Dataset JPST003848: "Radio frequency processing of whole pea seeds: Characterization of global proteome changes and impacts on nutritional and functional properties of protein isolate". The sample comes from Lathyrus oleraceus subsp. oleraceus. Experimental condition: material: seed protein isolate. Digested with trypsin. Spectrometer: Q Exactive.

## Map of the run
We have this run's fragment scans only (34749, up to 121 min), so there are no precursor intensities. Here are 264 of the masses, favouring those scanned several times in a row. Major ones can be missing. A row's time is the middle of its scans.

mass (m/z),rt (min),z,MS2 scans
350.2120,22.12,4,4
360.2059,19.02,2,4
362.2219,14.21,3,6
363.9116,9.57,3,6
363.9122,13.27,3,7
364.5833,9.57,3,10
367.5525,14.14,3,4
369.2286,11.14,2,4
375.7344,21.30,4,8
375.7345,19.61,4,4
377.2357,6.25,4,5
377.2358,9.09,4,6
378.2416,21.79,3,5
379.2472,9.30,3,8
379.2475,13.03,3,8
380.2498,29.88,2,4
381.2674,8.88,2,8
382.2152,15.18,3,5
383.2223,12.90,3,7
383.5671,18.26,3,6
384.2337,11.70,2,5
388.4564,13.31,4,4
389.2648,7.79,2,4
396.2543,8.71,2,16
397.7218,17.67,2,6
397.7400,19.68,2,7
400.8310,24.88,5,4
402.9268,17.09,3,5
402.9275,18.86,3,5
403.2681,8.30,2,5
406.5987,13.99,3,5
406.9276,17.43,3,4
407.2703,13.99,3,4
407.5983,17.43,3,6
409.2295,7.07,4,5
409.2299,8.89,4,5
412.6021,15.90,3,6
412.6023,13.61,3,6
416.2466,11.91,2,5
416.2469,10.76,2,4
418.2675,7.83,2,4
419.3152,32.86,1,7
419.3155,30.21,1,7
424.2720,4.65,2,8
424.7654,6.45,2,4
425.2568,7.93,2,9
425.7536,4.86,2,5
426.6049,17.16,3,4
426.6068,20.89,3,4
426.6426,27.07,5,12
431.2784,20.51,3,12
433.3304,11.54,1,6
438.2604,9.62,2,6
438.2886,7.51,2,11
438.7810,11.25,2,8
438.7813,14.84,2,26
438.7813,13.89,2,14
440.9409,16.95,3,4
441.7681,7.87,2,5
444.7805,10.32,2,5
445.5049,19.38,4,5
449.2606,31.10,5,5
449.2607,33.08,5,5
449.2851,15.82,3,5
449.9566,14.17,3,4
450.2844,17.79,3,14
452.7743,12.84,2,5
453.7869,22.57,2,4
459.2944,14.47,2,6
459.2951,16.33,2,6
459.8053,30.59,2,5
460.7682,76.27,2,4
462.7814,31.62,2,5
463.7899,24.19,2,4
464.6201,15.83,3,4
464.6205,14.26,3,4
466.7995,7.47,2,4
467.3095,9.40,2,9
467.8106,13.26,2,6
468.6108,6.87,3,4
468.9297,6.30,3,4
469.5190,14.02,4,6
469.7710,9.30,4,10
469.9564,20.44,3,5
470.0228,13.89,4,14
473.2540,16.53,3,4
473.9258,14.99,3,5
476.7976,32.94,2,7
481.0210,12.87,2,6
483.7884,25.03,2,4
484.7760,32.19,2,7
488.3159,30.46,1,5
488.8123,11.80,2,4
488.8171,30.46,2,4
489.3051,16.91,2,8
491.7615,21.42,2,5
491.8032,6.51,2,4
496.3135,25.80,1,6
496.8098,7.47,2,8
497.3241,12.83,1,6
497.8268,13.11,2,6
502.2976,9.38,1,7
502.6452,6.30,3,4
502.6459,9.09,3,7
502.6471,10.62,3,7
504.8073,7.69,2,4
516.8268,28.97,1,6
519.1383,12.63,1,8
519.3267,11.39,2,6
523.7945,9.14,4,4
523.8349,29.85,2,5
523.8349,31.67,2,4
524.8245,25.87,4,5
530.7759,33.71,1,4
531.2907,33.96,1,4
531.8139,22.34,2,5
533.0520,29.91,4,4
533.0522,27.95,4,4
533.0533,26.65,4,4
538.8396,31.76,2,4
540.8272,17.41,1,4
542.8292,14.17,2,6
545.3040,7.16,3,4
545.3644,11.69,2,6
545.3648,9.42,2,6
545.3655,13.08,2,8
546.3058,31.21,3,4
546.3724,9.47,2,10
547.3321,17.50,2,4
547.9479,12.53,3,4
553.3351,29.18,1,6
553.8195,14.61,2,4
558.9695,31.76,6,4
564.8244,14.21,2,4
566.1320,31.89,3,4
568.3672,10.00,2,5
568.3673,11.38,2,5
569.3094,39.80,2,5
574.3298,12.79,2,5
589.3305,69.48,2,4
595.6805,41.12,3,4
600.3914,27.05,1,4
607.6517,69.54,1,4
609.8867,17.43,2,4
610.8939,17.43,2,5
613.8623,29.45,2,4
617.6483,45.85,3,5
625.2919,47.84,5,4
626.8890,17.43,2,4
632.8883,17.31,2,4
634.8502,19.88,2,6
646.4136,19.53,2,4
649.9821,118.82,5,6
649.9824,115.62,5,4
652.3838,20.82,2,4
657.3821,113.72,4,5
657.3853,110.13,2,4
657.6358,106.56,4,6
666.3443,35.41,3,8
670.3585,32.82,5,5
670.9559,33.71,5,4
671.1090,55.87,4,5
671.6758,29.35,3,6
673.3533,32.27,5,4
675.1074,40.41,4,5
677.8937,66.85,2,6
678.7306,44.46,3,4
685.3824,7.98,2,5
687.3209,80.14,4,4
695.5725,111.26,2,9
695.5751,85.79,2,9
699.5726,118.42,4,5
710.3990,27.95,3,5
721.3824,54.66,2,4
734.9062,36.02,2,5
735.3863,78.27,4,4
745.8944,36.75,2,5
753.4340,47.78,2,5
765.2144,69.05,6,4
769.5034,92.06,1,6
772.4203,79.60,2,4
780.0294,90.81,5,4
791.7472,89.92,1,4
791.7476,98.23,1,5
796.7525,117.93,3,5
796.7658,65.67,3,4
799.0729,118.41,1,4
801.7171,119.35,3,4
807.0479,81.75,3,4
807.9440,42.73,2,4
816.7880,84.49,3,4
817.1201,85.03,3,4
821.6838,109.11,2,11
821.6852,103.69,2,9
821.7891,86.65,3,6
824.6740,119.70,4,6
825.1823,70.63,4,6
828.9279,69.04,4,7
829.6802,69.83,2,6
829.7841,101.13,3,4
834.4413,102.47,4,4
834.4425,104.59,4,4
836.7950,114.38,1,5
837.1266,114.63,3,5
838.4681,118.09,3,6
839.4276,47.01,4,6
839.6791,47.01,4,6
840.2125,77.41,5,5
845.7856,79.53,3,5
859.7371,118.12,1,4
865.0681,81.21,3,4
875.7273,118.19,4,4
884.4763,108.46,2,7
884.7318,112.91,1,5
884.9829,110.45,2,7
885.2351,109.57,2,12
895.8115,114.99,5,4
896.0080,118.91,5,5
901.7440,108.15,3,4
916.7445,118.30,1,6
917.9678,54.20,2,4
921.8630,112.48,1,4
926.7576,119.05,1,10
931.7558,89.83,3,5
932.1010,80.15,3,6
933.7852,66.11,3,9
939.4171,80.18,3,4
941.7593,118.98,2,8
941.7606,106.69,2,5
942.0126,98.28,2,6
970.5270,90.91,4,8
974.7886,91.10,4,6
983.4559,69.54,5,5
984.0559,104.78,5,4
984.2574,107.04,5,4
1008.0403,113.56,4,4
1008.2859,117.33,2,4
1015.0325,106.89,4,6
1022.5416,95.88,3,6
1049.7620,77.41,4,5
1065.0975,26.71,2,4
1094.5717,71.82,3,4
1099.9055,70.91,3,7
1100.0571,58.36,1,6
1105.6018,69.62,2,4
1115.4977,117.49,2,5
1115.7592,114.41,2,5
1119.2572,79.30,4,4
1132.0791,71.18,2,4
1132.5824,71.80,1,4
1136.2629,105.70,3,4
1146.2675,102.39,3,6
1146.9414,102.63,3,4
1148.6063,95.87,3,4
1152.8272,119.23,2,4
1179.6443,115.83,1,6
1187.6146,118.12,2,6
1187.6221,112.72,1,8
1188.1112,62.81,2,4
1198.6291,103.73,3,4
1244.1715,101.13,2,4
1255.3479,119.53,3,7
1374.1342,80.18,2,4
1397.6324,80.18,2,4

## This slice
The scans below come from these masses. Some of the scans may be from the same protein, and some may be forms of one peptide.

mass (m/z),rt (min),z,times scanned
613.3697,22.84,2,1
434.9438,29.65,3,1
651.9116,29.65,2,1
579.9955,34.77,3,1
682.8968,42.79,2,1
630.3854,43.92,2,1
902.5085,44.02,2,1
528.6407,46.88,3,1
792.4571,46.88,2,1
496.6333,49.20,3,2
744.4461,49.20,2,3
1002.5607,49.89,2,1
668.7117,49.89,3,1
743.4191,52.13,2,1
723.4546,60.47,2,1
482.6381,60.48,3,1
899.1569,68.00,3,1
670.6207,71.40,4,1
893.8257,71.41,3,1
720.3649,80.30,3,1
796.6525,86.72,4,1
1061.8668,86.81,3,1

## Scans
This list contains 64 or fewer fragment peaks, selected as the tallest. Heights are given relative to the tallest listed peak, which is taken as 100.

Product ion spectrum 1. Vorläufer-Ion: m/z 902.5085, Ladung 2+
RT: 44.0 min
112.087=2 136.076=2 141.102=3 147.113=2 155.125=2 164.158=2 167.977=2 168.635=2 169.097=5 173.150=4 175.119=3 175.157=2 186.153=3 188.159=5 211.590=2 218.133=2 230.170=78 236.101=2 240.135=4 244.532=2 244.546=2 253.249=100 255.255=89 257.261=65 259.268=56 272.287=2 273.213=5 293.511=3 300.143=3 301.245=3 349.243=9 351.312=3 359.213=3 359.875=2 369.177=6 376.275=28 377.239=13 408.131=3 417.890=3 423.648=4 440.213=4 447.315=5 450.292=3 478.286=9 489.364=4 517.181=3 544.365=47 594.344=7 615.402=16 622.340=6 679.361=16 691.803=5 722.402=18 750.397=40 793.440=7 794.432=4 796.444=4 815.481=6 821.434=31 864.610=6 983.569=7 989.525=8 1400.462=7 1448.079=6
Assignment: [+229.1629]-FTGSGAAPAAEAPAK[+229.1629]
Match probability: 99%
Annotated peaks: 230.170 [tag ion]; 544.365 [y3+]; 750.397 [b6+]; 821.434 [b7+]; 376.275 [y1+]; 722.402 [a6+]; 615.402 [y4+]; 679.361 [b5+]; 377.239 [b1+]; 478.286 [b2+]; 349.243 [a1+]; 989.525 [b9+]; 983.569 [y8+]; 594.344 [a4+]; 793.440 [a7+]; 622.340 [b4+]; 369.177 [internal PAAE]; 815.481 [y6+]; 447.315 [y2+]; 240.135 [internal AAP]; 440.213 [internal PAAEA]; 450.292 [a2+]

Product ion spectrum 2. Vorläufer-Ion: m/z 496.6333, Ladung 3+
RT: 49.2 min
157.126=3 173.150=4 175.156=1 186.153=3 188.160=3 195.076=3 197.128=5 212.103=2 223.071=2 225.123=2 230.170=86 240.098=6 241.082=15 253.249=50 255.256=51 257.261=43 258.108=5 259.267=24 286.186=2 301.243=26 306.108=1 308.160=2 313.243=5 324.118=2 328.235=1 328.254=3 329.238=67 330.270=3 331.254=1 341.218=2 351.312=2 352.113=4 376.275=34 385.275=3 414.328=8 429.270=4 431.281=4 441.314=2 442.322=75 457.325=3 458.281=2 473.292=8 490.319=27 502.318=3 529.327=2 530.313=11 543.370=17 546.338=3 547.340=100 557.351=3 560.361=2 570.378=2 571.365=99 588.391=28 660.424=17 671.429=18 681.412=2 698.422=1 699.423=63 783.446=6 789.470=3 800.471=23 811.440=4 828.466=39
Assignment: [+229.1629]-VLEQELGNK[+229.1629]
Match probability: 99%
Annotated peaks: 547.340 [y3+]; 571.365 [b3+]; 230.170 [tag ion]; 442.322 [b2+]; 329.238 [b1+]; 699.423 [b4+]; 828.466 [b5+]; 376.275 [y1+]; 490.319 [y2+]; 301.243 [a1+]; 800.471 [a5+]; 671.429 [a4+]; 660.424 [y4+]; 543.370 [a3+]; 530.313 [y3-NH3+]; 414.328 [a2+]; 473.292 [y2-NH3+]; 240.098 [internal EQ-H2O]; 258.108 [internal EQ]; 811.440 [b5-NH3+]; 789.470 [y5+]; 529.327 [y3-H2O+]; 681.412 [b4-H2O+]

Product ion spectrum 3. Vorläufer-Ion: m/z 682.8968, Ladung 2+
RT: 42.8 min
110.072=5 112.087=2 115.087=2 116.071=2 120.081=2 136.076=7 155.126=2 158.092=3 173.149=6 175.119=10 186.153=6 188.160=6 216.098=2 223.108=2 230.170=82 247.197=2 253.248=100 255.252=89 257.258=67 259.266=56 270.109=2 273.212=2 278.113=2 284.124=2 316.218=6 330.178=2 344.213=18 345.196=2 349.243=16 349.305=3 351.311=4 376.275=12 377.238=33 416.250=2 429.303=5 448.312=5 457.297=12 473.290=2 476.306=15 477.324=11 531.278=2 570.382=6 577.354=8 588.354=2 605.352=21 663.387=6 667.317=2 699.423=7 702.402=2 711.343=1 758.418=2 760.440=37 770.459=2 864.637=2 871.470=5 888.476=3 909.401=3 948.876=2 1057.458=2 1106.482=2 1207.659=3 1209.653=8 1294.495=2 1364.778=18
Assignment: [+229.1629]-FVEPGETK[+229.1629]
Match probability: 99%
Annotated peaks: 230.170 [tag ion]; 760.440 [y5+]; 377.238 [b1+]; 605.352 [b3+]; 1364.778 [prec+]; 349.243 [a1+]; 476.306 [b2+]; 376.275 [y1+]; 477.324 [y2+]; 577.354 [a3+]; 663.387 [y4+]; 448.312 [a2+]; 871.470 [y6-H2O+]; 284.124 [internal EPG]; 120.081 [immonium F]; 702.402 [b4+]; 588.354 [y3-H2O+]

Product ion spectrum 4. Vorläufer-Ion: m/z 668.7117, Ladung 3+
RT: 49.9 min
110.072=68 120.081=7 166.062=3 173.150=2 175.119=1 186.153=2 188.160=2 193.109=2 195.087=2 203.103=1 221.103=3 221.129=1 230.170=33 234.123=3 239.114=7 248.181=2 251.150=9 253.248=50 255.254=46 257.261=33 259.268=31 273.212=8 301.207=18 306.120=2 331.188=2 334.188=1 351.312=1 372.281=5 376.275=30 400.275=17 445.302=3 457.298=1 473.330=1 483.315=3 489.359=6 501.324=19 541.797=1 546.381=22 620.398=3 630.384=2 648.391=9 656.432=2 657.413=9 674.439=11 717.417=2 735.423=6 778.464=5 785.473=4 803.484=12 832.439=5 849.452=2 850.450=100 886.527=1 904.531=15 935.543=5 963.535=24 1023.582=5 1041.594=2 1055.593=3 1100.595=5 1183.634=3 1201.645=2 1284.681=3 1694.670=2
Assignment: [+229.1629]-AVTFSDLHTEQGIK[+229.1629]
Match probability: 99%
Annotated peaks: 850.450 [b6+]; 110.072 [immonium H]; 230.170 [tag ion]; 376.275 [y1+]; 963.535 [b7+]; 546.381 [y3+]; 501.324 [b3+]; 301.207 [b1+]; 400.275 [b2+]; 904.531 [y6+]; 803.484 [y5+]; 674.439 [y4+]; 648.391 [b4+]; 251.150 [internal LH]; 657.413 [y4-NH3+]; 273.212 [a1+]; 120.081 [immonium F]; 239.114 [internal HT]; 735.423 [b5+]; 489.359 [y2+]; 372.281 [a2+]; 1023.582 [y7-H2O+]; 935.543 [a7+]; 832.439 [b6-H2O+]; 1100.595 [b8+]; 785.473 [y5-H2O+]; 483.315 [b3-H2O+]; 221.103 [internal HT-H2O]; 620.398 [a4+]; 1183.634 [b9-H2O+]; 1041.594 [y7+]; 630.384 [b4-H2O+]; 717.417 [b5-H2O+]; 656.432 [y4-H2O+]; 1201.645 [b9+]; 473.330 [a3+]; 886.527 [y6-H2O+]; 541.797 [b8-H2O++]

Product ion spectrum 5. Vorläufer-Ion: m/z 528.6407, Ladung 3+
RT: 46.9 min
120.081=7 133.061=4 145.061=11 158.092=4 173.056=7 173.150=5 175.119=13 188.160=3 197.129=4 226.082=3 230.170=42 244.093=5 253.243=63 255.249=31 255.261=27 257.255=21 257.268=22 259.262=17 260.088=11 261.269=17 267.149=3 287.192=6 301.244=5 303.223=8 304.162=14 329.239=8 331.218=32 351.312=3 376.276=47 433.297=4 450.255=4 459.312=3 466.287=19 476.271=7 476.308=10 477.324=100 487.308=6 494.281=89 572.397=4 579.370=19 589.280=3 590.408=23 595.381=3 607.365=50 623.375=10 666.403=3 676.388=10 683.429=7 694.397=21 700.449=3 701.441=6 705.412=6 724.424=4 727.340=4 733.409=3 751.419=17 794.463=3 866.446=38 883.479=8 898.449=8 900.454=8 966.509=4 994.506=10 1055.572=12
Assignment: [+229.1629]-TYISGDQLTK[+229.1629]
Match probability: 99%
Annotated peaks: 477.324 [y2+]; 494.281 [b2+]; 607.365 [b3+]; 376.276 [y1+]; 230.170 [tag ion]; 866.446 [b6+]; 331.218 [b1+]; 590.408 [y3+]; 694.397 [b4+]; 466.287 [a2+]; 579.370 [a3+]; 751.419 [b5+]; 260.088 [internal SGD]; 145.061 [internal SG]; 994.506 [b7+]; 676.388 [b4-H2O+]; 303.223 [a1+]; 476.271 [b2-H2O+]; 173.056 [internal GD]; 701.441 [y4-NH3+]; 287.192 [y3-NH3++]; 244.093 [internal DQ]; 966.509 [a7+]; 572.397 [y3-H2O+]; 733.409 [b5-H2O+]; 459.312 [y2-H2O+]; 700.449 [y4-H2O+]; 666.403 [a4+]

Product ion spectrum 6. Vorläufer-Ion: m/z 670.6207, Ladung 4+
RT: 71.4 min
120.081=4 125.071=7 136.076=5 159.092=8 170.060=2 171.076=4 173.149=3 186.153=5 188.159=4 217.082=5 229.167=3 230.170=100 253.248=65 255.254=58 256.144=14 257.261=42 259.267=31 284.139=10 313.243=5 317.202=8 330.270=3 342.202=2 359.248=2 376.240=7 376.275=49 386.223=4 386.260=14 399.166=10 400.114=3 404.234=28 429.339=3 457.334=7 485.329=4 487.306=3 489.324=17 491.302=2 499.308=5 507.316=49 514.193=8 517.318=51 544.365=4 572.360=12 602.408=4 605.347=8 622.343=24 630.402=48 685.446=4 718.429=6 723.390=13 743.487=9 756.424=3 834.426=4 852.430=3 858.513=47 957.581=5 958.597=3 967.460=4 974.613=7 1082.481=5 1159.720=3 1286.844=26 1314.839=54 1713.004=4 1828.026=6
Assignment: [+229.1629]-SSILLDVK[+229.1629]PWDDETDMK[+229.1629]
Match probability: 99%
Annotated peaks: 230.170 [tag ion]; 1314.839 [b8+]; 517.318 [b3+]; 376.275 [y1+]; 507.316 [y2+]; 630.402 [b4+]; 858.513 [b6+]; 404.234 [b2+]; 1286.844 [a8+]; 622.343 [y3+]; 489.324 [a3+]; 256.144 [internal PW-CO]; 723.390 [y4+]; 572.360 [internal DVK[+229.1629]]; 284.139 [internal PW]; 399.166 [internal PWD]; 743.487 [b5+]; 317.202 [b1+]; 514.193 [internal PWDD]; 159.092 [immonium W]; 376.240 [a2+]; 457.334 [internal VK[+229.1629]]; 1828.026 [b12+]; 957.581 [b7+]; 217.082 [internal TD]; 1082.481 [y7+]; 499.308 [b3-H2O+]; 685.446 [internal LDVK[+229.1629]]; 834.426 [y5-H2O+]; 602.408 [a4+]; 1713.004 [b11+]; 967.460 [y6+]; 386.223 [b2-H2O+]; 852.430 [y5+]; 756.424 [internal K[+229.1629]PWD]; 429.339 [internal VK[+229.1629]-CO]; 342.202 [internal LLD]; 359.248 [y1-NH3+]

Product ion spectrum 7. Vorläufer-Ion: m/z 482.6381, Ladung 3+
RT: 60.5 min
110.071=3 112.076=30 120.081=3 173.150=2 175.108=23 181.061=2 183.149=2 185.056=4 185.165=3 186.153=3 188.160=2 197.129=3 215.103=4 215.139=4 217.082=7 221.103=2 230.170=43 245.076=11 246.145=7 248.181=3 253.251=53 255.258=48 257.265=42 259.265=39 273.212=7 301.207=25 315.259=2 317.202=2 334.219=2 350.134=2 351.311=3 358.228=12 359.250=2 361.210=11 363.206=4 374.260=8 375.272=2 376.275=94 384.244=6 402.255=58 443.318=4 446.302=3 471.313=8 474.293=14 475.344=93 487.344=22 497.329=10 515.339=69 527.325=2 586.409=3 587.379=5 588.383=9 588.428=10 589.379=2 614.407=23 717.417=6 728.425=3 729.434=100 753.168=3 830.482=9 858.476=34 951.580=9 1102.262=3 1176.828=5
Assignment: [+229.1629]-ATIVDEIVK[+229.1629]
Match probability: 99%
Annotated peaks: 729.434 [b5+]; 376.275 [y1+]; 475.344 [y2+]; 515.339 [b3+]; 402.255 [b2+]; 230.170 [tag ion]; 858.476 [b6+]; 301.207 [b1+]; 614.407 [b4+]; 487.344 [a3+]; 245.076 [internal DE]; 497.329 [b3-H2O+]; 588.428 [y3+]; 830.482 [a6+]; 374.260 [a2+]; 273.212 [a1+]; 217.082 [internal DE-CO]; 384.244 [b2-H2O+]; 215.103 [internal VD]; 215.139 [internal TI]; 586.409 [a4+]; 197.129 [internal TI-H2O]; 359.250 [y1-NH3+]

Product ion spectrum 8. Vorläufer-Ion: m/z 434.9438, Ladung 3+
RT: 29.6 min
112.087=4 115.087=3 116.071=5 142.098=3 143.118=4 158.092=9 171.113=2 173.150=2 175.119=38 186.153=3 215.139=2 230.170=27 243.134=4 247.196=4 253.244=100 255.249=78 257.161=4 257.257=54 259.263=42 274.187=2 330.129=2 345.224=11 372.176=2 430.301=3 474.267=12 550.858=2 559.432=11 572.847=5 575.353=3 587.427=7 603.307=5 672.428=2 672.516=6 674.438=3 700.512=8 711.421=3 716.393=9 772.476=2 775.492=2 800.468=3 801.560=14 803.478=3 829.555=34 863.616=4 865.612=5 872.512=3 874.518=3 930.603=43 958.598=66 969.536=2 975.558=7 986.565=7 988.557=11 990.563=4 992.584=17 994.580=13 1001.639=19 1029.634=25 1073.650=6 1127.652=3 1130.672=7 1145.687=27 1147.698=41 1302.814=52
Assignment: [+229.1629]-K[+229.1629]LEEAVR
Match probability: 99%
Annotated peaks: 958.598 [b4+]; 1302.814 [prec+]; 930.603 [a4+]; 175.119 [y1+]; 829.555 [b3+]; 230.170 [tag ion]; 1029.634 [b5+]; 1001.639 [a5+]; 801.560 [a3+]; 474.267 [y4+]; 559.432 [a1+]; 345.224 [y3+]; 716.393 [y6+]; 158.092 [y1-NH3+]; 700.512 [b2+]; 587.427 [b1+]; 672.516 [a2+]; 603.307 [y5+]; 112.087 [immonium R-NH3]; 257.161 [y2-NH3+]; 274.187 [y2+]; 372.176 [internal LEE]; 330.129 [internal EEA]

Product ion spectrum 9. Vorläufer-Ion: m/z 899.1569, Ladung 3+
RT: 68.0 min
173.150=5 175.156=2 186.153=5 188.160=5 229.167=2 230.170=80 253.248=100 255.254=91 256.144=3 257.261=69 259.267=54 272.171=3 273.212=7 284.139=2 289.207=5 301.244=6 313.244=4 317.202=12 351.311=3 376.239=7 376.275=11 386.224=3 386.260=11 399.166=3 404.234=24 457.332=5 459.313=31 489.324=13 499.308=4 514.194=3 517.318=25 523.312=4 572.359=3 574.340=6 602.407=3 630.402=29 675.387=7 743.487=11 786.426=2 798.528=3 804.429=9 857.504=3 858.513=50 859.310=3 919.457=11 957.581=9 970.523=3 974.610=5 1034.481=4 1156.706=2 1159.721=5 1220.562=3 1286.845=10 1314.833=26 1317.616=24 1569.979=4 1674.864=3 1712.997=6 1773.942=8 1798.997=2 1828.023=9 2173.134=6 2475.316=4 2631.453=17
Against scan 6, this peptide measures about 16.00 Da heavier. The peaks in common include scan 6's b4+, b5+, b6+, b7+, b8+, b11+, b12+ and y1+. Moved by the same mass: scan 6's y2+ to 523.312.
Assignment: [+229.1629]-SSILLDVK[+229.1629]PWDDETDM[+15.9949]K[+229.1629]
Match probability: 99%
Annotated peaks: 230.170 [tag ion]; 858.513 [b6+]; 459.313 [y2-CH4SO+]; 630.402 [b4+]; 1314.833 [b8+]; 517.318 [b3+]; 404.234 [b2+]; 1317.616 [y9-CH4SO+]; 489.324 [a3+]; 317.202 [b1+]; 376.275 [y1+]; 743.487 [b5+]; 919.457 [y6-CH4SO+]; 1286.845 [a8+]; 804.429 [y5-CH4SO+]; 1828.023 [b12+]; 957.581 [b7+]; 1773.942 [y11-CH4SO+]; 376.239 [a2+]; 675.387 [y4-CH4SO+]; 1712.997 [b11+]; 2173.134 [b15+]; 574.340 [y3-CH4SO+]; 289.207 [a1+]; 1034.481 [y7-CH4SO+]; 523.312 [y2+]; 499.308 [b3-H2O+]; 602.407 [a4+]; 1220.562 [y8-CH4SO+]; 572.359 [internal DVK[+229.1629]]; 399.166 [internal PWD]; 386.224 [b2-H2O+]; 970.523 [b13-NH3++]; 514.194 [internal PWDD]; 1674.864 [y10-CH4SO+]

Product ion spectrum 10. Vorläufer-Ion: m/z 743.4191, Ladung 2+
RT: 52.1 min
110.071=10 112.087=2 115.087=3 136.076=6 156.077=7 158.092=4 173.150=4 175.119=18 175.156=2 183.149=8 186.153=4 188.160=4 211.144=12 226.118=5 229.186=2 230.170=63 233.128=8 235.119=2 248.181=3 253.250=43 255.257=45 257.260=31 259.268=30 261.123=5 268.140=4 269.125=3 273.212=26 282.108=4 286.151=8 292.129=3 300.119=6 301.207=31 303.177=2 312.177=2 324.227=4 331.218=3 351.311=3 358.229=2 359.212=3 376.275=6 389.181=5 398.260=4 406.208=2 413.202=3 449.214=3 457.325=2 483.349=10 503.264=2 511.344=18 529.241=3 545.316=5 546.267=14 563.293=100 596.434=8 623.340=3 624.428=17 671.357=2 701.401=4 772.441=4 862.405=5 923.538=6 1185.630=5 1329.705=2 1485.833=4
Assignment: [+229.1629]-APLLPSDPYQR
Match probability: 99%
Annotated peaks: 563.293 [y4+]; 230.170 [tag ion]; 301.207 [b1+]; 273.212 [a1+]; 511.344 [b3+]; 175.119 [y1+]; 624.428 [b4+]; 546.267 [y4-NH3+]; 211.144 [internal PL]; 483.349 [a3+]; 233.128 [internal PY-CO]; 596.434 [a4+]; 183.149 [internal PL-CO]; 286.151 [y2-NH3+]; 136.076 [immonium Y]; 300.119 [internal PSD]; 923.538 [b7+]; 261.123 [internal PY]; 389.181 [internal PYQ]; 862.405 [y7+]; 1185.630 [y10+]; 398.260 [b2+]; 158.092 [y1-NH3+]; 324.227 [internal PLL]; 282.108 [internal PSD-H2O]; 1485.833 [prec+]; 413.202 [internal LPSD]; 292.129 [internal YQ]; 623.340 [internal PLLPSD]; 449.214 [y3-NH3+]; 303.177 [y2+]; 112.087 [immonium R-NH3]

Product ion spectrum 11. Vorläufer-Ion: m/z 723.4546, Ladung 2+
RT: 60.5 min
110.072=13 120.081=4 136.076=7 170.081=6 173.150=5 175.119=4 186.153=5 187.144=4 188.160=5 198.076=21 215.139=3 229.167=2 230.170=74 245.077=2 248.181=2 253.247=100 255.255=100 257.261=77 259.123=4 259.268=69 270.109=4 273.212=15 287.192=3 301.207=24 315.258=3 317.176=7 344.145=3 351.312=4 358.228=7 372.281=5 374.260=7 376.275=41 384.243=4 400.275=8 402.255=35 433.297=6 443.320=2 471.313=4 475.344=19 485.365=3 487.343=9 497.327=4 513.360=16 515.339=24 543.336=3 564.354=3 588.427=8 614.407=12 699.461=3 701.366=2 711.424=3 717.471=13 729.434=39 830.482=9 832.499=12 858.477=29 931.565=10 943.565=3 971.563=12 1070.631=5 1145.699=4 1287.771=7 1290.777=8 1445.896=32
Same neutral mass as scan 7, in a different charge state and at about the same time. The peaks in common include scan 7's b2+, b3+, b4+, b5+, b6+, y1+, y2+ and y3+.
Assignment: [+229.1629]-ATIVDEIVK[+229.1629]
Match probability: 99%
Annotated peaks: 230.170 [tag ion]; 376.275 [y1+]; 729.434 [b5+]; 402.255 [b2+]; 1445.896 [prec+]; 858.477 [b6+]; 301.207 [b1+]; 515.339 [b3+]; 475.344 [y2+]; 273.212 [a1+]; 717.471 [y4+]; 832.499 [y5+]; 971.563 [b7+]; 614.407 [b4+]; 931.565 [y6+]; 487.343 [a3+]; 830.482 [a6+]; 588.427 [y3+]; 374.260 [a2+]; 1070.631 [b8+]; 497.327 [b3-H2O+]; 384.243 [b2-H2O+]; 1145.699 [y8+]; 943.565 [a7+]; 699.461 [y4-H2O+]; 344.145 [internal VDE]; 711.424 [b5-H2O+]

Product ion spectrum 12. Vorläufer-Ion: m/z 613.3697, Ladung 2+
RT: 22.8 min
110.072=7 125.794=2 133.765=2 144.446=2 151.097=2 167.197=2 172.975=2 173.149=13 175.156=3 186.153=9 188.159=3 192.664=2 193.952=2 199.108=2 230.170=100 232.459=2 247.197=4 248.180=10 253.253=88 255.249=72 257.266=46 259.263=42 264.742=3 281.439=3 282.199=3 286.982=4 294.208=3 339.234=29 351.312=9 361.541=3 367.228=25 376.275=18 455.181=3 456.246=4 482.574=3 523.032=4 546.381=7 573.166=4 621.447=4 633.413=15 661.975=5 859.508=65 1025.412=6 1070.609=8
Assignment: [+229.1629]-HPESGLK[+229.1629]
Match probability: 35%
Annotated peaks: 230.170 [tag ion]; 859.508 [y6+]; 339.234 [a1+]; 367.228 [b1+]; 376.275 [y1+]; 633.413 [y4+]; 546.381 [y3+]; 110.072 [immonium H]

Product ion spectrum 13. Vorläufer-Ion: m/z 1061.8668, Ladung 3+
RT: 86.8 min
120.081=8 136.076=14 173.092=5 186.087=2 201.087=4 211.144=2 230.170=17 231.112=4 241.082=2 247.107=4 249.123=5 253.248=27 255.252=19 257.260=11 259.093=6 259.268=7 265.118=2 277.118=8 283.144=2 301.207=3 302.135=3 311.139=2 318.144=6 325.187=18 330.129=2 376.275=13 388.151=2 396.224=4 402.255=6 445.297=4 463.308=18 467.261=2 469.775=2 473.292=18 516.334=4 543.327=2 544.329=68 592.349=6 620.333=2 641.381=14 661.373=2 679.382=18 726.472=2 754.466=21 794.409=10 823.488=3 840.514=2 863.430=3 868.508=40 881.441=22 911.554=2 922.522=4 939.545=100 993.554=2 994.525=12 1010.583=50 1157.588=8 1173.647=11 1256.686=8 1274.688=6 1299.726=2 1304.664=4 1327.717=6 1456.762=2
Assignment: [+229.1629]-ATAAPLNAAYTAEEFEFYLSDSESK[+229.1629]
Match probability: 99%
Annotated peaks: 939.545 [b8+]; 544.329 [b4+]; 1010.583 [b9+]; 868.508 [b7+]; 881.441 [y6+]; 754.466 [b6+]; 679.382 [y4+]; 473.292 [b3+]; 463.308 [y2+]; 325.187 [internal PLN]; 230.170 [tag ion]; 136.076 [immonium Y]; 641.381 [b5+]; 376.275 [y1+]; 994.525 [y7+]; 1173.647 [b10+]; 794.409 [y5+]; 120.081 [immonium F]; 277.118 [internal EF]; 1157.588 [y8+]; 1256.686 [b11-H2O+]; 259.093 [internal EE]; 1327.717 [b12-H2O+]; 1274.688 [b11+]; 592.349 [y3+]; 402.255 [b2+]; 173.092 [internal TA]; 249.123 [internal EF-CO]; 247.107 [internal YT-H2O]; 516.334 [a4+]; 396.224 [internal APLN]; 201.087 [internal AE]; 1304.664 [y9+]; 922.522 [b8-NH3+]; 445.297 [a3+]; 302.135 [internal TAE]; 863.430 [y6-H2O+]; 301.207 [b1+]; 726.472 [a6+]; 330.129 [internal AEE]; 186.087 [internal NA]; 265.118 [internal YT]; 241.082 [internal EE-H2O]; 661.373 [y4-H2O+]; 911.554 [a8+]; 1456.762 [b13-H2O+]; 467.261 [internal PLNAA]; 283.144 [internal FY-CO]; 211.144 [internal PL]; 993.554 [b9-NH3+]; 840.514 [a7+]; 311.139 [internal FY]

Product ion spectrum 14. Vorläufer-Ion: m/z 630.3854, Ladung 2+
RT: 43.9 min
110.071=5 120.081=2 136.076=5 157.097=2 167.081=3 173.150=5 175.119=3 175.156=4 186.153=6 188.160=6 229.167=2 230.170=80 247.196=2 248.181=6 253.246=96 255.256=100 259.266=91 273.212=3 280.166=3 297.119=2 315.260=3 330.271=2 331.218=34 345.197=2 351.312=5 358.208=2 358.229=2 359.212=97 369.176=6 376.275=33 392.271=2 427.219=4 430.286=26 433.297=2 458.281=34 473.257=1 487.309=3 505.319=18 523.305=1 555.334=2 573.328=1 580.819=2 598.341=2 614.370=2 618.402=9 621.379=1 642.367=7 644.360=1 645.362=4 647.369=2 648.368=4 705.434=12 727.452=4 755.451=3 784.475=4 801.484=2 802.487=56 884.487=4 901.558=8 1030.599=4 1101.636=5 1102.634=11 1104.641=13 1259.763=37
Assignment: [+229.1629]-EVPSIEK[+229.1629]
Match probability: 99%
Annotated peaks: 359.212 [b1+]; 230.170 [tag ion]; 802.487 [y5+]; 1259.763 [prec+]; 331.218 [a1+]; 458.281 [b2+]; 376.275 [y1+]; 430.286 [a2+]; 505.319 [y2+]; 705.434 [y4+]; 618.402 [y3+]; 901.558 [y6+]; 642.367 [b4+]; 784.475 [y5-H2O+]; 727.452 [a5+]; 427.219 [internal PSIE]; 884.487 [b6+]; 487.309 [y2-H2O+]; 755.451 [b5+]; 614.370 [a4+]; 555.334 [b3+]; 621.379 [prec-H2O++]

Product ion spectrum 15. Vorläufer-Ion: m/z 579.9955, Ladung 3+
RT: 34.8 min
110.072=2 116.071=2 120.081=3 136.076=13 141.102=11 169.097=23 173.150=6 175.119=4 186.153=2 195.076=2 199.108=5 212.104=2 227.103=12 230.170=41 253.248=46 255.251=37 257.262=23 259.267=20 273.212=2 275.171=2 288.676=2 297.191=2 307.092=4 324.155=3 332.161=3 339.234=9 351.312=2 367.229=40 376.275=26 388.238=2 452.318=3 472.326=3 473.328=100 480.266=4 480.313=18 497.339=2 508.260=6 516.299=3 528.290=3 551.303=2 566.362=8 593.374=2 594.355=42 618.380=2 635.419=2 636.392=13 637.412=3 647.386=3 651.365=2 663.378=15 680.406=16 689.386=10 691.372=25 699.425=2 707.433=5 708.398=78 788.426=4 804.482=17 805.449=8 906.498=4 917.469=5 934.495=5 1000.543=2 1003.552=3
Assignment: [+229.1629]-HLNNPEPAYPK[+229.1629]
Match probability: 99%
Annotated peaks: 473.328 [y2+]; 708.398 [b4+]; 594.355 [b3+]; 230.170 [tag ion]; 367.229 [b1+]; 376.275 [y1+]; 691.372 [b4-NH3+]; 169.097 [internal PA]; 480.313 [b2+]; 804.482 [y5+]; 680.406 [a4+]; 636.392 [y3+]; 136.076 [immonium Y]; 227.103 [internal PE]; 141.102 [internal PA-CO]; 339.234 [a1+]; 566.362 [a3+]; 805.449 [b5+]; 199.108 [internal PE-CO]; 934.495 [b6+]; 917.469 [b6-NH3+]; 707.433 [y4+]; 788.426 [b5-NH3+]; 906.498 [a6+]; 332.161 [internal PAY]; 324.155 [internal PEP]; 452.318 [a2+]; 618.380 [y3-H2O+]; 110.072 [immonium H]; 212.104 [internal NP]; 288.676 [b3-H2O++]

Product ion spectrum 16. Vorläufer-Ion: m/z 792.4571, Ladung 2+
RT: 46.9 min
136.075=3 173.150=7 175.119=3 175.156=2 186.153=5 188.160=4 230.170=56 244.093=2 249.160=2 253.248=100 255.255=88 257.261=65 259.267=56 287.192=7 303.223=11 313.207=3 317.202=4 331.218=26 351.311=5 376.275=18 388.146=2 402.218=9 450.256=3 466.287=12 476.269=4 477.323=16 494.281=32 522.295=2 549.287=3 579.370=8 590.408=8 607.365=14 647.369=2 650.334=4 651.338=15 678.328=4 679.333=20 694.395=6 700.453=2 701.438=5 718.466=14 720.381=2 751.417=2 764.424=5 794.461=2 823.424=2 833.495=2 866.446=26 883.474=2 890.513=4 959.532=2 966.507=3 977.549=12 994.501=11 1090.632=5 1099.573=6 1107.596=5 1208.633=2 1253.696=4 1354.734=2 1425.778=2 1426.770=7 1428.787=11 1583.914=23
Same neutral mass as scan 5, in a different charge state and at about the same time. Shared peaks include scan 5's b3+, b4+, b5+, b6+, b7+, y1+, y2+ and y3+.
Assignment: [+229.1629]-TYISGDQLTK[+229.1629]
Match probability: 99%
Annotated peaks: 230.170 [tag ion]; 494.281 [b2+]; 331.218 [b1+]; 866.446 [b6+]; 1583.914 [prec+]; 376.275 [y1+]; 477.323 [y2+]; 607.365 [b3+]; 718.466 [y4+]; 977.549 [y7+]; 466.287 [a2+]; 994.501 [b7+]; 303.223 [a1+]; 579.370 [a3+]; 590.408 [y3+]; 694.395 [b4+]; 701.438 [y4-NH3+]; 1107.596 [b8+]; 1090.632 [y8+]; 890.513 [y6+]; 476.269 [b2-H2O+]; 1253.696 [y9+]; 136.075 [immonium Y]; 966.507 [a7+]; 700.453 [y4-H2O+]; 833.495 [y5+]; 388.146 [internal SGDQ]; 751.417 [b5+]; 959.532 [y7-H2O+]; 1208.633 [b9+]

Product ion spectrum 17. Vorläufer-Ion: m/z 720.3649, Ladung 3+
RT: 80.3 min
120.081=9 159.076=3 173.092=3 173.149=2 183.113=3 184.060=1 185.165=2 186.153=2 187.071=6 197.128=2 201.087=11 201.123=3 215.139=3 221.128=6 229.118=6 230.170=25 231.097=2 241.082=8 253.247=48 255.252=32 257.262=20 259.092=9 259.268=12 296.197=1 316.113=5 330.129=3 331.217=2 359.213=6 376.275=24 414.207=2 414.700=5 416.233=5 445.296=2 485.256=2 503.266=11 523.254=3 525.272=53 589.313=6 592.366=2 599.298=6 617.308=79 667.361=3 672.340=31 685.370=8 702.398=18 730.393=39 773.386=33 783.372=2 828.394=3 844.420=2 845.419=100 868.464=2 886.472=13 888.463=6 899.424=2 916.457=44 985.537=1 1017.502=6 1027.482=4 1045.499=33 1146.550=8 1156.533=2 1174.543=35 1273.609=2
Assignment: [+229.1629]-EGSNIDAEEVLTFC[+45.9877]K[+229.1629]
Match probability: 90%
Annotated peaks: 845.419 [b6+]; 617.308 [b4+]; 525.272 [y2+]; 916.457 [b7+]; 730.393 [b5+]; 1174.543 [b9+]; 1045.499 [b8+]; 773.386 [y4+]; 672.340 [y3+]; 230.170 [tag ion]; 376.275 [y1+]; 702.398 [a5+]; 886.472 [y5+]; 201.087 [internal AE]; 503.266 [b3+]; 259.092 [internal EE]; 120.081 [immonium F]; 241.082 [internal EE-H2O]; 1146.550 [a9+]; 359.213 [b1+]; 599.298 [b4-H2O+]; 187.071 [internal DA]; 888.463 [a7+]; 229.118 [internal ID]; 589.313 [a4+]; 1017.502 [a8+]; 316.113 [internal DAE]; 416.233 [b2+]; 1027.482 [b8-H2O+]; 159.076 [internal DA-CO]; 201.123 [internal ID-CO]; 215.139 [internal LT]; 173.092 [internal AE-CO]; 828.394 [b6-NH3+]; 330.129 [internal AEE]; 899.424 [b7-NH3+]; 197.128 [internal LT-H2O]; 1273.609 [b10+]; 485.256 [b3-H2O+]; 331.217 [a1+]; 868.464 [y5-H2O+]; 231.097 [internal EE-CO]; 1156.533 [b9-H2O+]; 985.537 [y6+]

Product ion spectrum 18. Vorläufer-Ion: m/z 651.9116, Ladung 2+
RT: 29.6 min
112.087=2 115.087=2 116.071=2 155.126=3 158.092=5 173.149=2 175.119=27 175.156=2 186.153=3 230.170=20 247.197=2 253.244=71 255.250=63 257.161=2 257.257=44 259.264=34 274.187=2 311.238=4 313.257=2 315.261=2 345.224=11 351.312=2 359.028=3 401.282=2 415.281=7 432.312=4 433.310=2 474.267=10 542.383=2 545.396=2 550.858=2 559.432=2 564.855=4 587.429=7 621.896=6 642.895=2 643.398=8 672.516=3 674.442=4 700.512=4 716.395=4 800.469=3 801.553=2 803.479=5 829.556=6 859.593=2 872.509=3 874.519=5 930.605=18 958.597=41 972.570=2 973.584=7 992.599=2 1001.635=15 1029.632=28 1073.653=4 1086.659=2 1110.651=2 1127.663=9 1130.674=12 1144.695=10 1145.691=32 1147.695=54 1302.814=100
Same neutral mass as scan 8, at another charge and at about the same time. Shared peaks include that scan's b3+, b4+, b5+, y1+, y2+, y3+, y4+ and y6+.
Assignment: [+229.1629]-K[+229.1629]LEEAVR
Match probability: 99%
Annotated peaks: 1302.814 [prec+]; 958.597 [b4+]; 1029.632 [b5+]; 175.119 [y1+]; 230.170 [tag ion]; 930.605 [a4+]; 1001.635 [a5+]; 345.224 [y3+]; 474.267 [y4+]; 643.398 [prec-NH3++]; 587.429 [b1+]; 829.556 [b3+]; 158.092 [y1-NH3+]; 716.395 [y6+]; 564.855 [b6++]; 700.512 [b2+]; 672.516 [a2+]; 257.161 [y2-NH3+]; 559.432 [a1+]; 112.087 [immonium R-NH3]; 801.553 [a3+]; 274.187 [y2+]

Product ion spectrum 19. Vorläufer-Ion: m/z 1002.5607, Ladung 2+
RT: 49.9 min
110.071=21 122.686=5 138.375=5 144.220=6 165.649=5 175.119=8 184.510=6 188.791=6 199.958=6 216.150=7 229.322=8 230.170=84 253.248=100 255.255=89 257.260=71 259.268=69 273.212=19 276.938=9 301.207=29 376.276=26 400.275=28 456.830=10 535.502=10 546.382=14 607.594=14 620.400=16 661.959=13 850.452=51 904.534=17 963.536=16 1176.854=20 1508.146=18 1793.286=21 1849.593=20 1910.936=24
The same neutral mass as scan 4, at another charge and at about the same time. The peaks in common include that scan's b1+, b2+, b6+, b7+, y1+, y3+ and y6+.
Assignment: [+229.1629]-AVTFSDLHTEQGIK[+229.1629]
Match probability: 99%
Annotated peaks: 230.170 [tag ion]; 850.452 [b6+]; 301.207 [b1+]; 400.275 [b2+]; 376.276 [y1+]; 110.071 [immonium H]; 273.212 [a1+]; 904.534 [y6+]; 963.536 [b7+]; 546.382 [y3+]

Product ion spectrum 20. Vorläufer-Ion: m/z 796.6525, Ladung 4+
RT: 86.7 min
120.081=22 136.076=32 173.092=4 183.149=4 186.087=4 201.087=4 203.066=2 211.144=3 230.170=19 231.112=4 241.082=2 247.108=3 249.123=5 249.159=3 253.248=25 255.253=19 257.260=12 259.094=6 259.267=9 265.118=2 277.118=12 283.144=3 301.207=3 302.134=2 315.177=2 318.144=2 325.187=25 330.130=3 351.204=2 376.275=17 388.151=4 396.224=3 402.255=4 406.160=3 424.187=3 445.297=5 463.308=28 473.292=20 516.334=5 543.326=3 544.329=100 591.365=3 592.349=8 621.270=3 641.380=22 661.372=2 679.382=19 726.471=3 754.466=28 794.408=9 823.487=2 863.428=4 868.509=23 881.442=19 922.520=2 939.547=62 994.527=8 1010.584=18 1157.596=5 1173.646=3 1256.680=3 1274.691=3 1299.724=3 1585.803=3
Same neutral mass as scan 13, at another charge and at about the same time. Shared peaks include that scan's y1+, y2+, y3+, y4+, y5+, y6+, y7+ and y8+.
Assignment: [+229.1629]-ATAAPLNAAYTAEEFEFYLSDSESK[+229.1629]
Match probability: 99%
Annotated peaks: 544.329 [b4+]; 939.547 [b8+]; 136.076 [immonium Y]; 463.308 [y2+]; 754.466 [b6+]; 325.187 [internal PLN]; 868.509 [b7+]; 641.380 [b5+]; 120.081 [immonium F]; 473.292 [b3+]; 230.170 [tag ion]; 881.442 [y6+]; 679.382 [y4+]; 1010.584 [b9+]; 376.275 [y1+]; 277.118 [internal EF]; 794.408 [y5+]; 592.349 [y3+]; 994.527 [y7+]; 259.094 [internal EE]; 516.334 [a4+]; 1157.596 [y8+]; 445.297 [a3+]; 249.123 [internal EF-CO]; 388.151 [internal EEF-H2O]; 173.092 [internal TA]; 183.149 [internal PL-CO]; 402.255 [b2+]; 186.087 [internal NA]; 863.428 [y6-H2O+]; 201.087 [internal AE]; 301.207 [b1+]; 396.224 [internal APLN]; 406.160 [internal EEF]; 424.187 [internal FEF]; 726.471 [a6+]; 247.108 [internal YT-H2O]; 1585.803 [b14-H2O+]; 330.130 [internal AEE]; 1173.646 [b10+]; 1256.680 [b11-H2O+]; 211.144 [internal PL]; 1274.691 [b11+]; 302.134 [internal TAE]; 922.520 [b8-NH3+]; 241.082 [internal EE-H2O]; 265.118 [internal YT]; 203.066 [internal SD]; 661.372 [y4-H2O+]

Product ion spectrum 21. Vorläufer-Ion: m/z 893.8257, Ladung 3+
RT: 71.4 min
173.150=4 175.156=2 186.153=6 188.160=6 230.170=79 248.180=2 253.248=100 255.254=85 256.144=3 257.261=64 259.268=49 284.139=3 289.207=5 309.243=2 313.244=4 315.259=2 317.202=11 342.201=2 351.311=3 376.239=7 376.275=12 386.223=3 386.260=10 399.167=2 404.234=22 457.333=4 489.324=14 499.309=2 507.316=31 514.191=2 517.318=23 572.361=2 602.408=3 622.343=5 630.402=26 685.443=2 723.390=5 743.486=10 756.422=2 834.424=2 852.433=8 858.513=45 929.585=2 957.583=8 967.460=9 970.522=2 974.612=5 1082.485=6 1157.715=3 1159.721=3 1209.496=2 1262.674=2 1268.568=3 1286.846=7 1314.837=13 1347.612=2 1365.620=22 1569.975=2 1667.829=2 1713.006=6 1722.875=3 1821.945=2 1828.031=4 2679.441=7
The same neutral mass as scan 6, in a different charge state and at about the same time. Shared peaks include that scan's b12+, y1+, y2+, y3+, y4+, y5+, y6+ and y7+.
Assignment: [+229.1629]-SSILLDVK[+229.1629]PWDDETDMK[+229.1629]
Match probability: 99%
Annotated peaks: 230.170 [tag ion]; 858.513 [b6+]; 507.316 [y2+]; 630.402 [b4+]; 517.318 [b3+]; 404.234 [b2+]; 1365.620 [y9+]; 489.324 [a3+]; 1314.837 [b8+]; 376.275 [y1+]; 317.202 [b1+]; 743.486 [b5+]; 967.460 [y6+]; 957.583 [b7+]; 852.433 [y5+]; 376.239 [a2+]; 2679.441 [prec+]; 1286.846 [a8+]; 1082.485 [y7+]; 1713.006 [b11+]; 723.390 [y4+]; 289.207 [a1+]; 622.343 [y3+]; 1828.031 [b12+]; 386.223 [b2-H2O+]; 602.408 [a4+]; 1722.875 [y10+]; 1268.568 [y8+]; 499.309 [b3-H2O+]; 572.361 [internal DVK[+229.1629]]; 1821.945 [y11+]; 685.443 [internal LDVK[+229.1629]]; 756.422 [internal K[+229.1629]PWD]; 834.424 [y5-H2O+]; 514.191 [internal PWDD]; 929.585 [a7+]; 970.522 [b13-NH3++]; 342.201 [internal LLD]; 399.167 [internal PWD]; 1347.612 [y9-H2O+]

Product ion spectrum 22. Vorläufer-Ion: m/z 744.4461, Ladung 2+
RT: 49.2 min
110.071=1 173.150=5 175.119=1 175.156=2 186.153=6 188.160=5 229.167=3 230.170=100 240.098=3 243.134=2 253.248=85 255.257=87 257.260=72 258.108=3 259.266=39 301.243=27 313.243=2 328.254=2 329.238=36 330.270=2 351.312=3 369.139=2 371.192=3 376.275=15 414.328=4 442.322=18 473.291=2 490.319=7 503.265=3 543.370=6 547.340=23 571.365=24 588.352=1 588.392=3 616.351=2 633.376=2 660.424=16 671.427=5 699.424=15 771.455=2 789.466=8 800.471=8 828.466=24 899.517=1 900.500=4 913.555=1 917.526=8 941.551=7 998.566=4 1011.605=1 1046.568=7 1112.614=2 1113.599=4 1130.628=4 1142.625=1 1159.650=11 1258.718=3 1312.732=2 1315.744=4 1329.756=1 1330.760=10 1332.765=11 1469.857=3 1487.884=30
The same neutral mass as scan 2, in a different charge state and at about the same time. Shared peaks include that scan's b3+, b4+, b5+, y1+, y2+, y3+, y4+ and y5+.
Assignment: [+229.1629]-VLEQELGNK[+229.1629]
Match probability: 99%
Annotated peaks: 230.170 [tag ion]; 329.238 [b1+]; 1487.884 [prec+]; 301.243 [a1+]; 828.466 [b5+]; 571.365 [b3+]; 547.340 [y3+]; 442.322 [b2+]; 660.424 [y4+]; 699.424 [b4+]; 376.275 [y1+]; 1159.650 [y8+]; 800.471 [a5+]; 789.466 [y5+]; 917.526 [y6+]; 941.551 [b6+]; 1046.568 [y7+]; 490.319 [y2+]; 543.370 [a3+]; 671.427 [a4+]; 998.566 [b7+]; 900.500 [y6-NH3+]; 414.328 [a2+]; 371.192 [internal LEQ]; 473.291 [y2-NH3+]; 1112.614 [b8+]; 771.455 [y5-H2O+]; 913.555 [a6+]; 1142.625 [y8-NH3+]; 899.517 [y6-H2O+]

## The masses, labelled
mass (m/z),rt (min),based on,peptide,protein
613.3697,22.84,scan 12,[+229.1629]-HPESGLK[+229.1629] (only a guess),"Oxalate--CoA ligase (A0A9D5GWX9), if the peptide is right"
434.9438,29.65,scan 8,[+229.1629]-K[+229.1629]LEEAVR,Translation elongation factor EF1B beta/delta subunit guanine nucleotide exchange domain-containing protein (A0A9D4Y628)
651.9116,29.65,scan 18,[+229.1629]-K[+229.1629]LEEAVR,Translation elongation factor EF1B beta/delta subunit guanine nucleotide exchange domain-containing protein (A0A9D4Y628)
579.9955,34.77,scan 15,[+229.1629]-HLNNPEPAYPK[+229.1629],Oxalate--CoA ligase (A0A9D5GWX9)
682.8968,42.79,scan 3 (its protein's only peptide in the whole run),[+229.1629]-FVEPGETK[+229.1629],3-isopropylmalate dehydratase (A0A9D5A355) (rests on one peptide)
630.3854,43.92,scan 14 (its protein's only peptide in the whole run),[+229.1629]-EVPSIEK[+229.1629],Clathrin light chain (A0A9D5H0Z2) (rests on one peptide)
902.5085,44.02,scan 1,[+229.1629]-FTGSGAAPAAEAPAK[+229.1629],Translation elongation factor EF1B beta/delta subunit guanine nucleotide exchange domain-containing protein (A0A9D4Y628)
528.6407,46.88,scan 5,[+229.1629]-TYISGDQLTK[+229.1629],Translation elongation factor EF1B beta/delta subunit guanine nucleotide exchange domain-containing protein (A0A9D4Y628)
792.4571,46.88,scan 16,[+229.1629]-TYISGDQLTK[+229.1629],Translation elongation factor EF1B beta/delta subunit guanine nucleotide exchange domain-containing protein (A0A9D4Y628)
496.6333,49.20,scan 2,[+229.1629]-VLEQELGNK[+229.1629],Glutathione S-transferase (A0A9D5BB42)
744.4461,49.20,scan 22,[+229.1629]-VLEQELGNK[+229.1629],Glutathione S-transferase (A0A9D5BB42)
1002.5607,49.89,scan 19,[+229.1629]-AVTFSDLHTEQGIK[+229.1629],Translation elongation factor EF1B beta/delta subunit guanine nucleotide exchange domain-containing protein (A0A9D4Y628)
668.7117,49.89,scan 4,[+229.1629]-AVTFSDLHTEQGIK[+229.1629],Translation elongation factor EF1B beta/delta subunit guanine nucleotide exchange domain-containing protein (A0A9D4Y628)
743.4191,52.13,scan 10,[+229.1629]-APLLPSDPYQR,Glutathione S-transferase (A0A9D5BB42)
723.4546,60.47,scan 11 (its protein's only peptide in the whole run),[+229.1629]-ATIVDEIVK[+229.1629],Thioredoxin-like fold domain-containing protein (A0A9D4VMF1) (rests on one peptide)
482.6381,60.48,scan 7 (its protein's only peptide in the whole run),[+229.1629]-ATIVDEIVK[+229.1629],Thioredoxin-like fold domain-containing protein (A0A9D4VMF1) (rests on one peptide)
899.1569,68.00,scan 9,[+229.1629]-SSILLDVK[+229.1629]PWDDETDM[+15.9949]K[+229.1629],Translation elongation factor EF1B beta/delta subunit guanine nucleotide exchange domain-containing protein (A0A9D4Y628)
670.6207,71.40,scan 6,[+229.1629]-SSILLDVK[+229.1629]PWDDETDMK[+229.1629],Translation elongation factor EF1B beta/delta subunit guanine nucleotide exchange domain-containing protein (A0A9D4Y628)
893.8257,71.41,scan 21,[+229.1629]-SSILLDVK[+229.1629]PWDDETDMK[+229.1629],Translation elongation factor EF1B beta/delta subunit guanine nucleotide exchange domain-containing protein (A0A9D4Y628)
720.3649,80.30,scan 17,[+229.1629]-EGSNIDAEEVLTFC[+45.9877]K[+229.1629],Oxalate--CoA ligase (A0A9D5GWX9)
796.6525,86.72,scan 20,[+229.1629]-ATAAPLNAAYTAEEFEFYLSDSESK[+229.1629],Oxalate--CoA ligase (A0A9D5GWX9)
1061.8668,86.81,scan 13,[+229.1629]-ATAAPLNAAYTAEEFEFYLSDSESK[+229.1629],Oxalate--CoA ligase (A0A9D5GWX9)

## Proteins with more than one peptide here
- Scans 1, 4, 5, 6, 8, 9, 16, 18, 19 and 21: 5 peptides of Translation elongation factor EF1B beta/delta subunit guanine nucleotide exchange domain-containing protein (KIW84_020638, A0A9D4Y628). These scans cover residues 2-15, 25-34, 78-92 and 136-159 of its 224 residues.
- Scans 2, 10 and 22: 2 peptides of Glutathione S-transferase (KIW84_010131, A0A9D5BB42). These scans cover residues 82-92 and 134-142 of its 219 residues.
- Scans 13, 15, 17 and 20: 3 peptides of Oxalate--CoA ligase (KIW84_012863, A0A9D5GWX9). These scans cover residues 81-105, 278-288 and 468-482 of its 521 residues. Scan 12 may belong here too.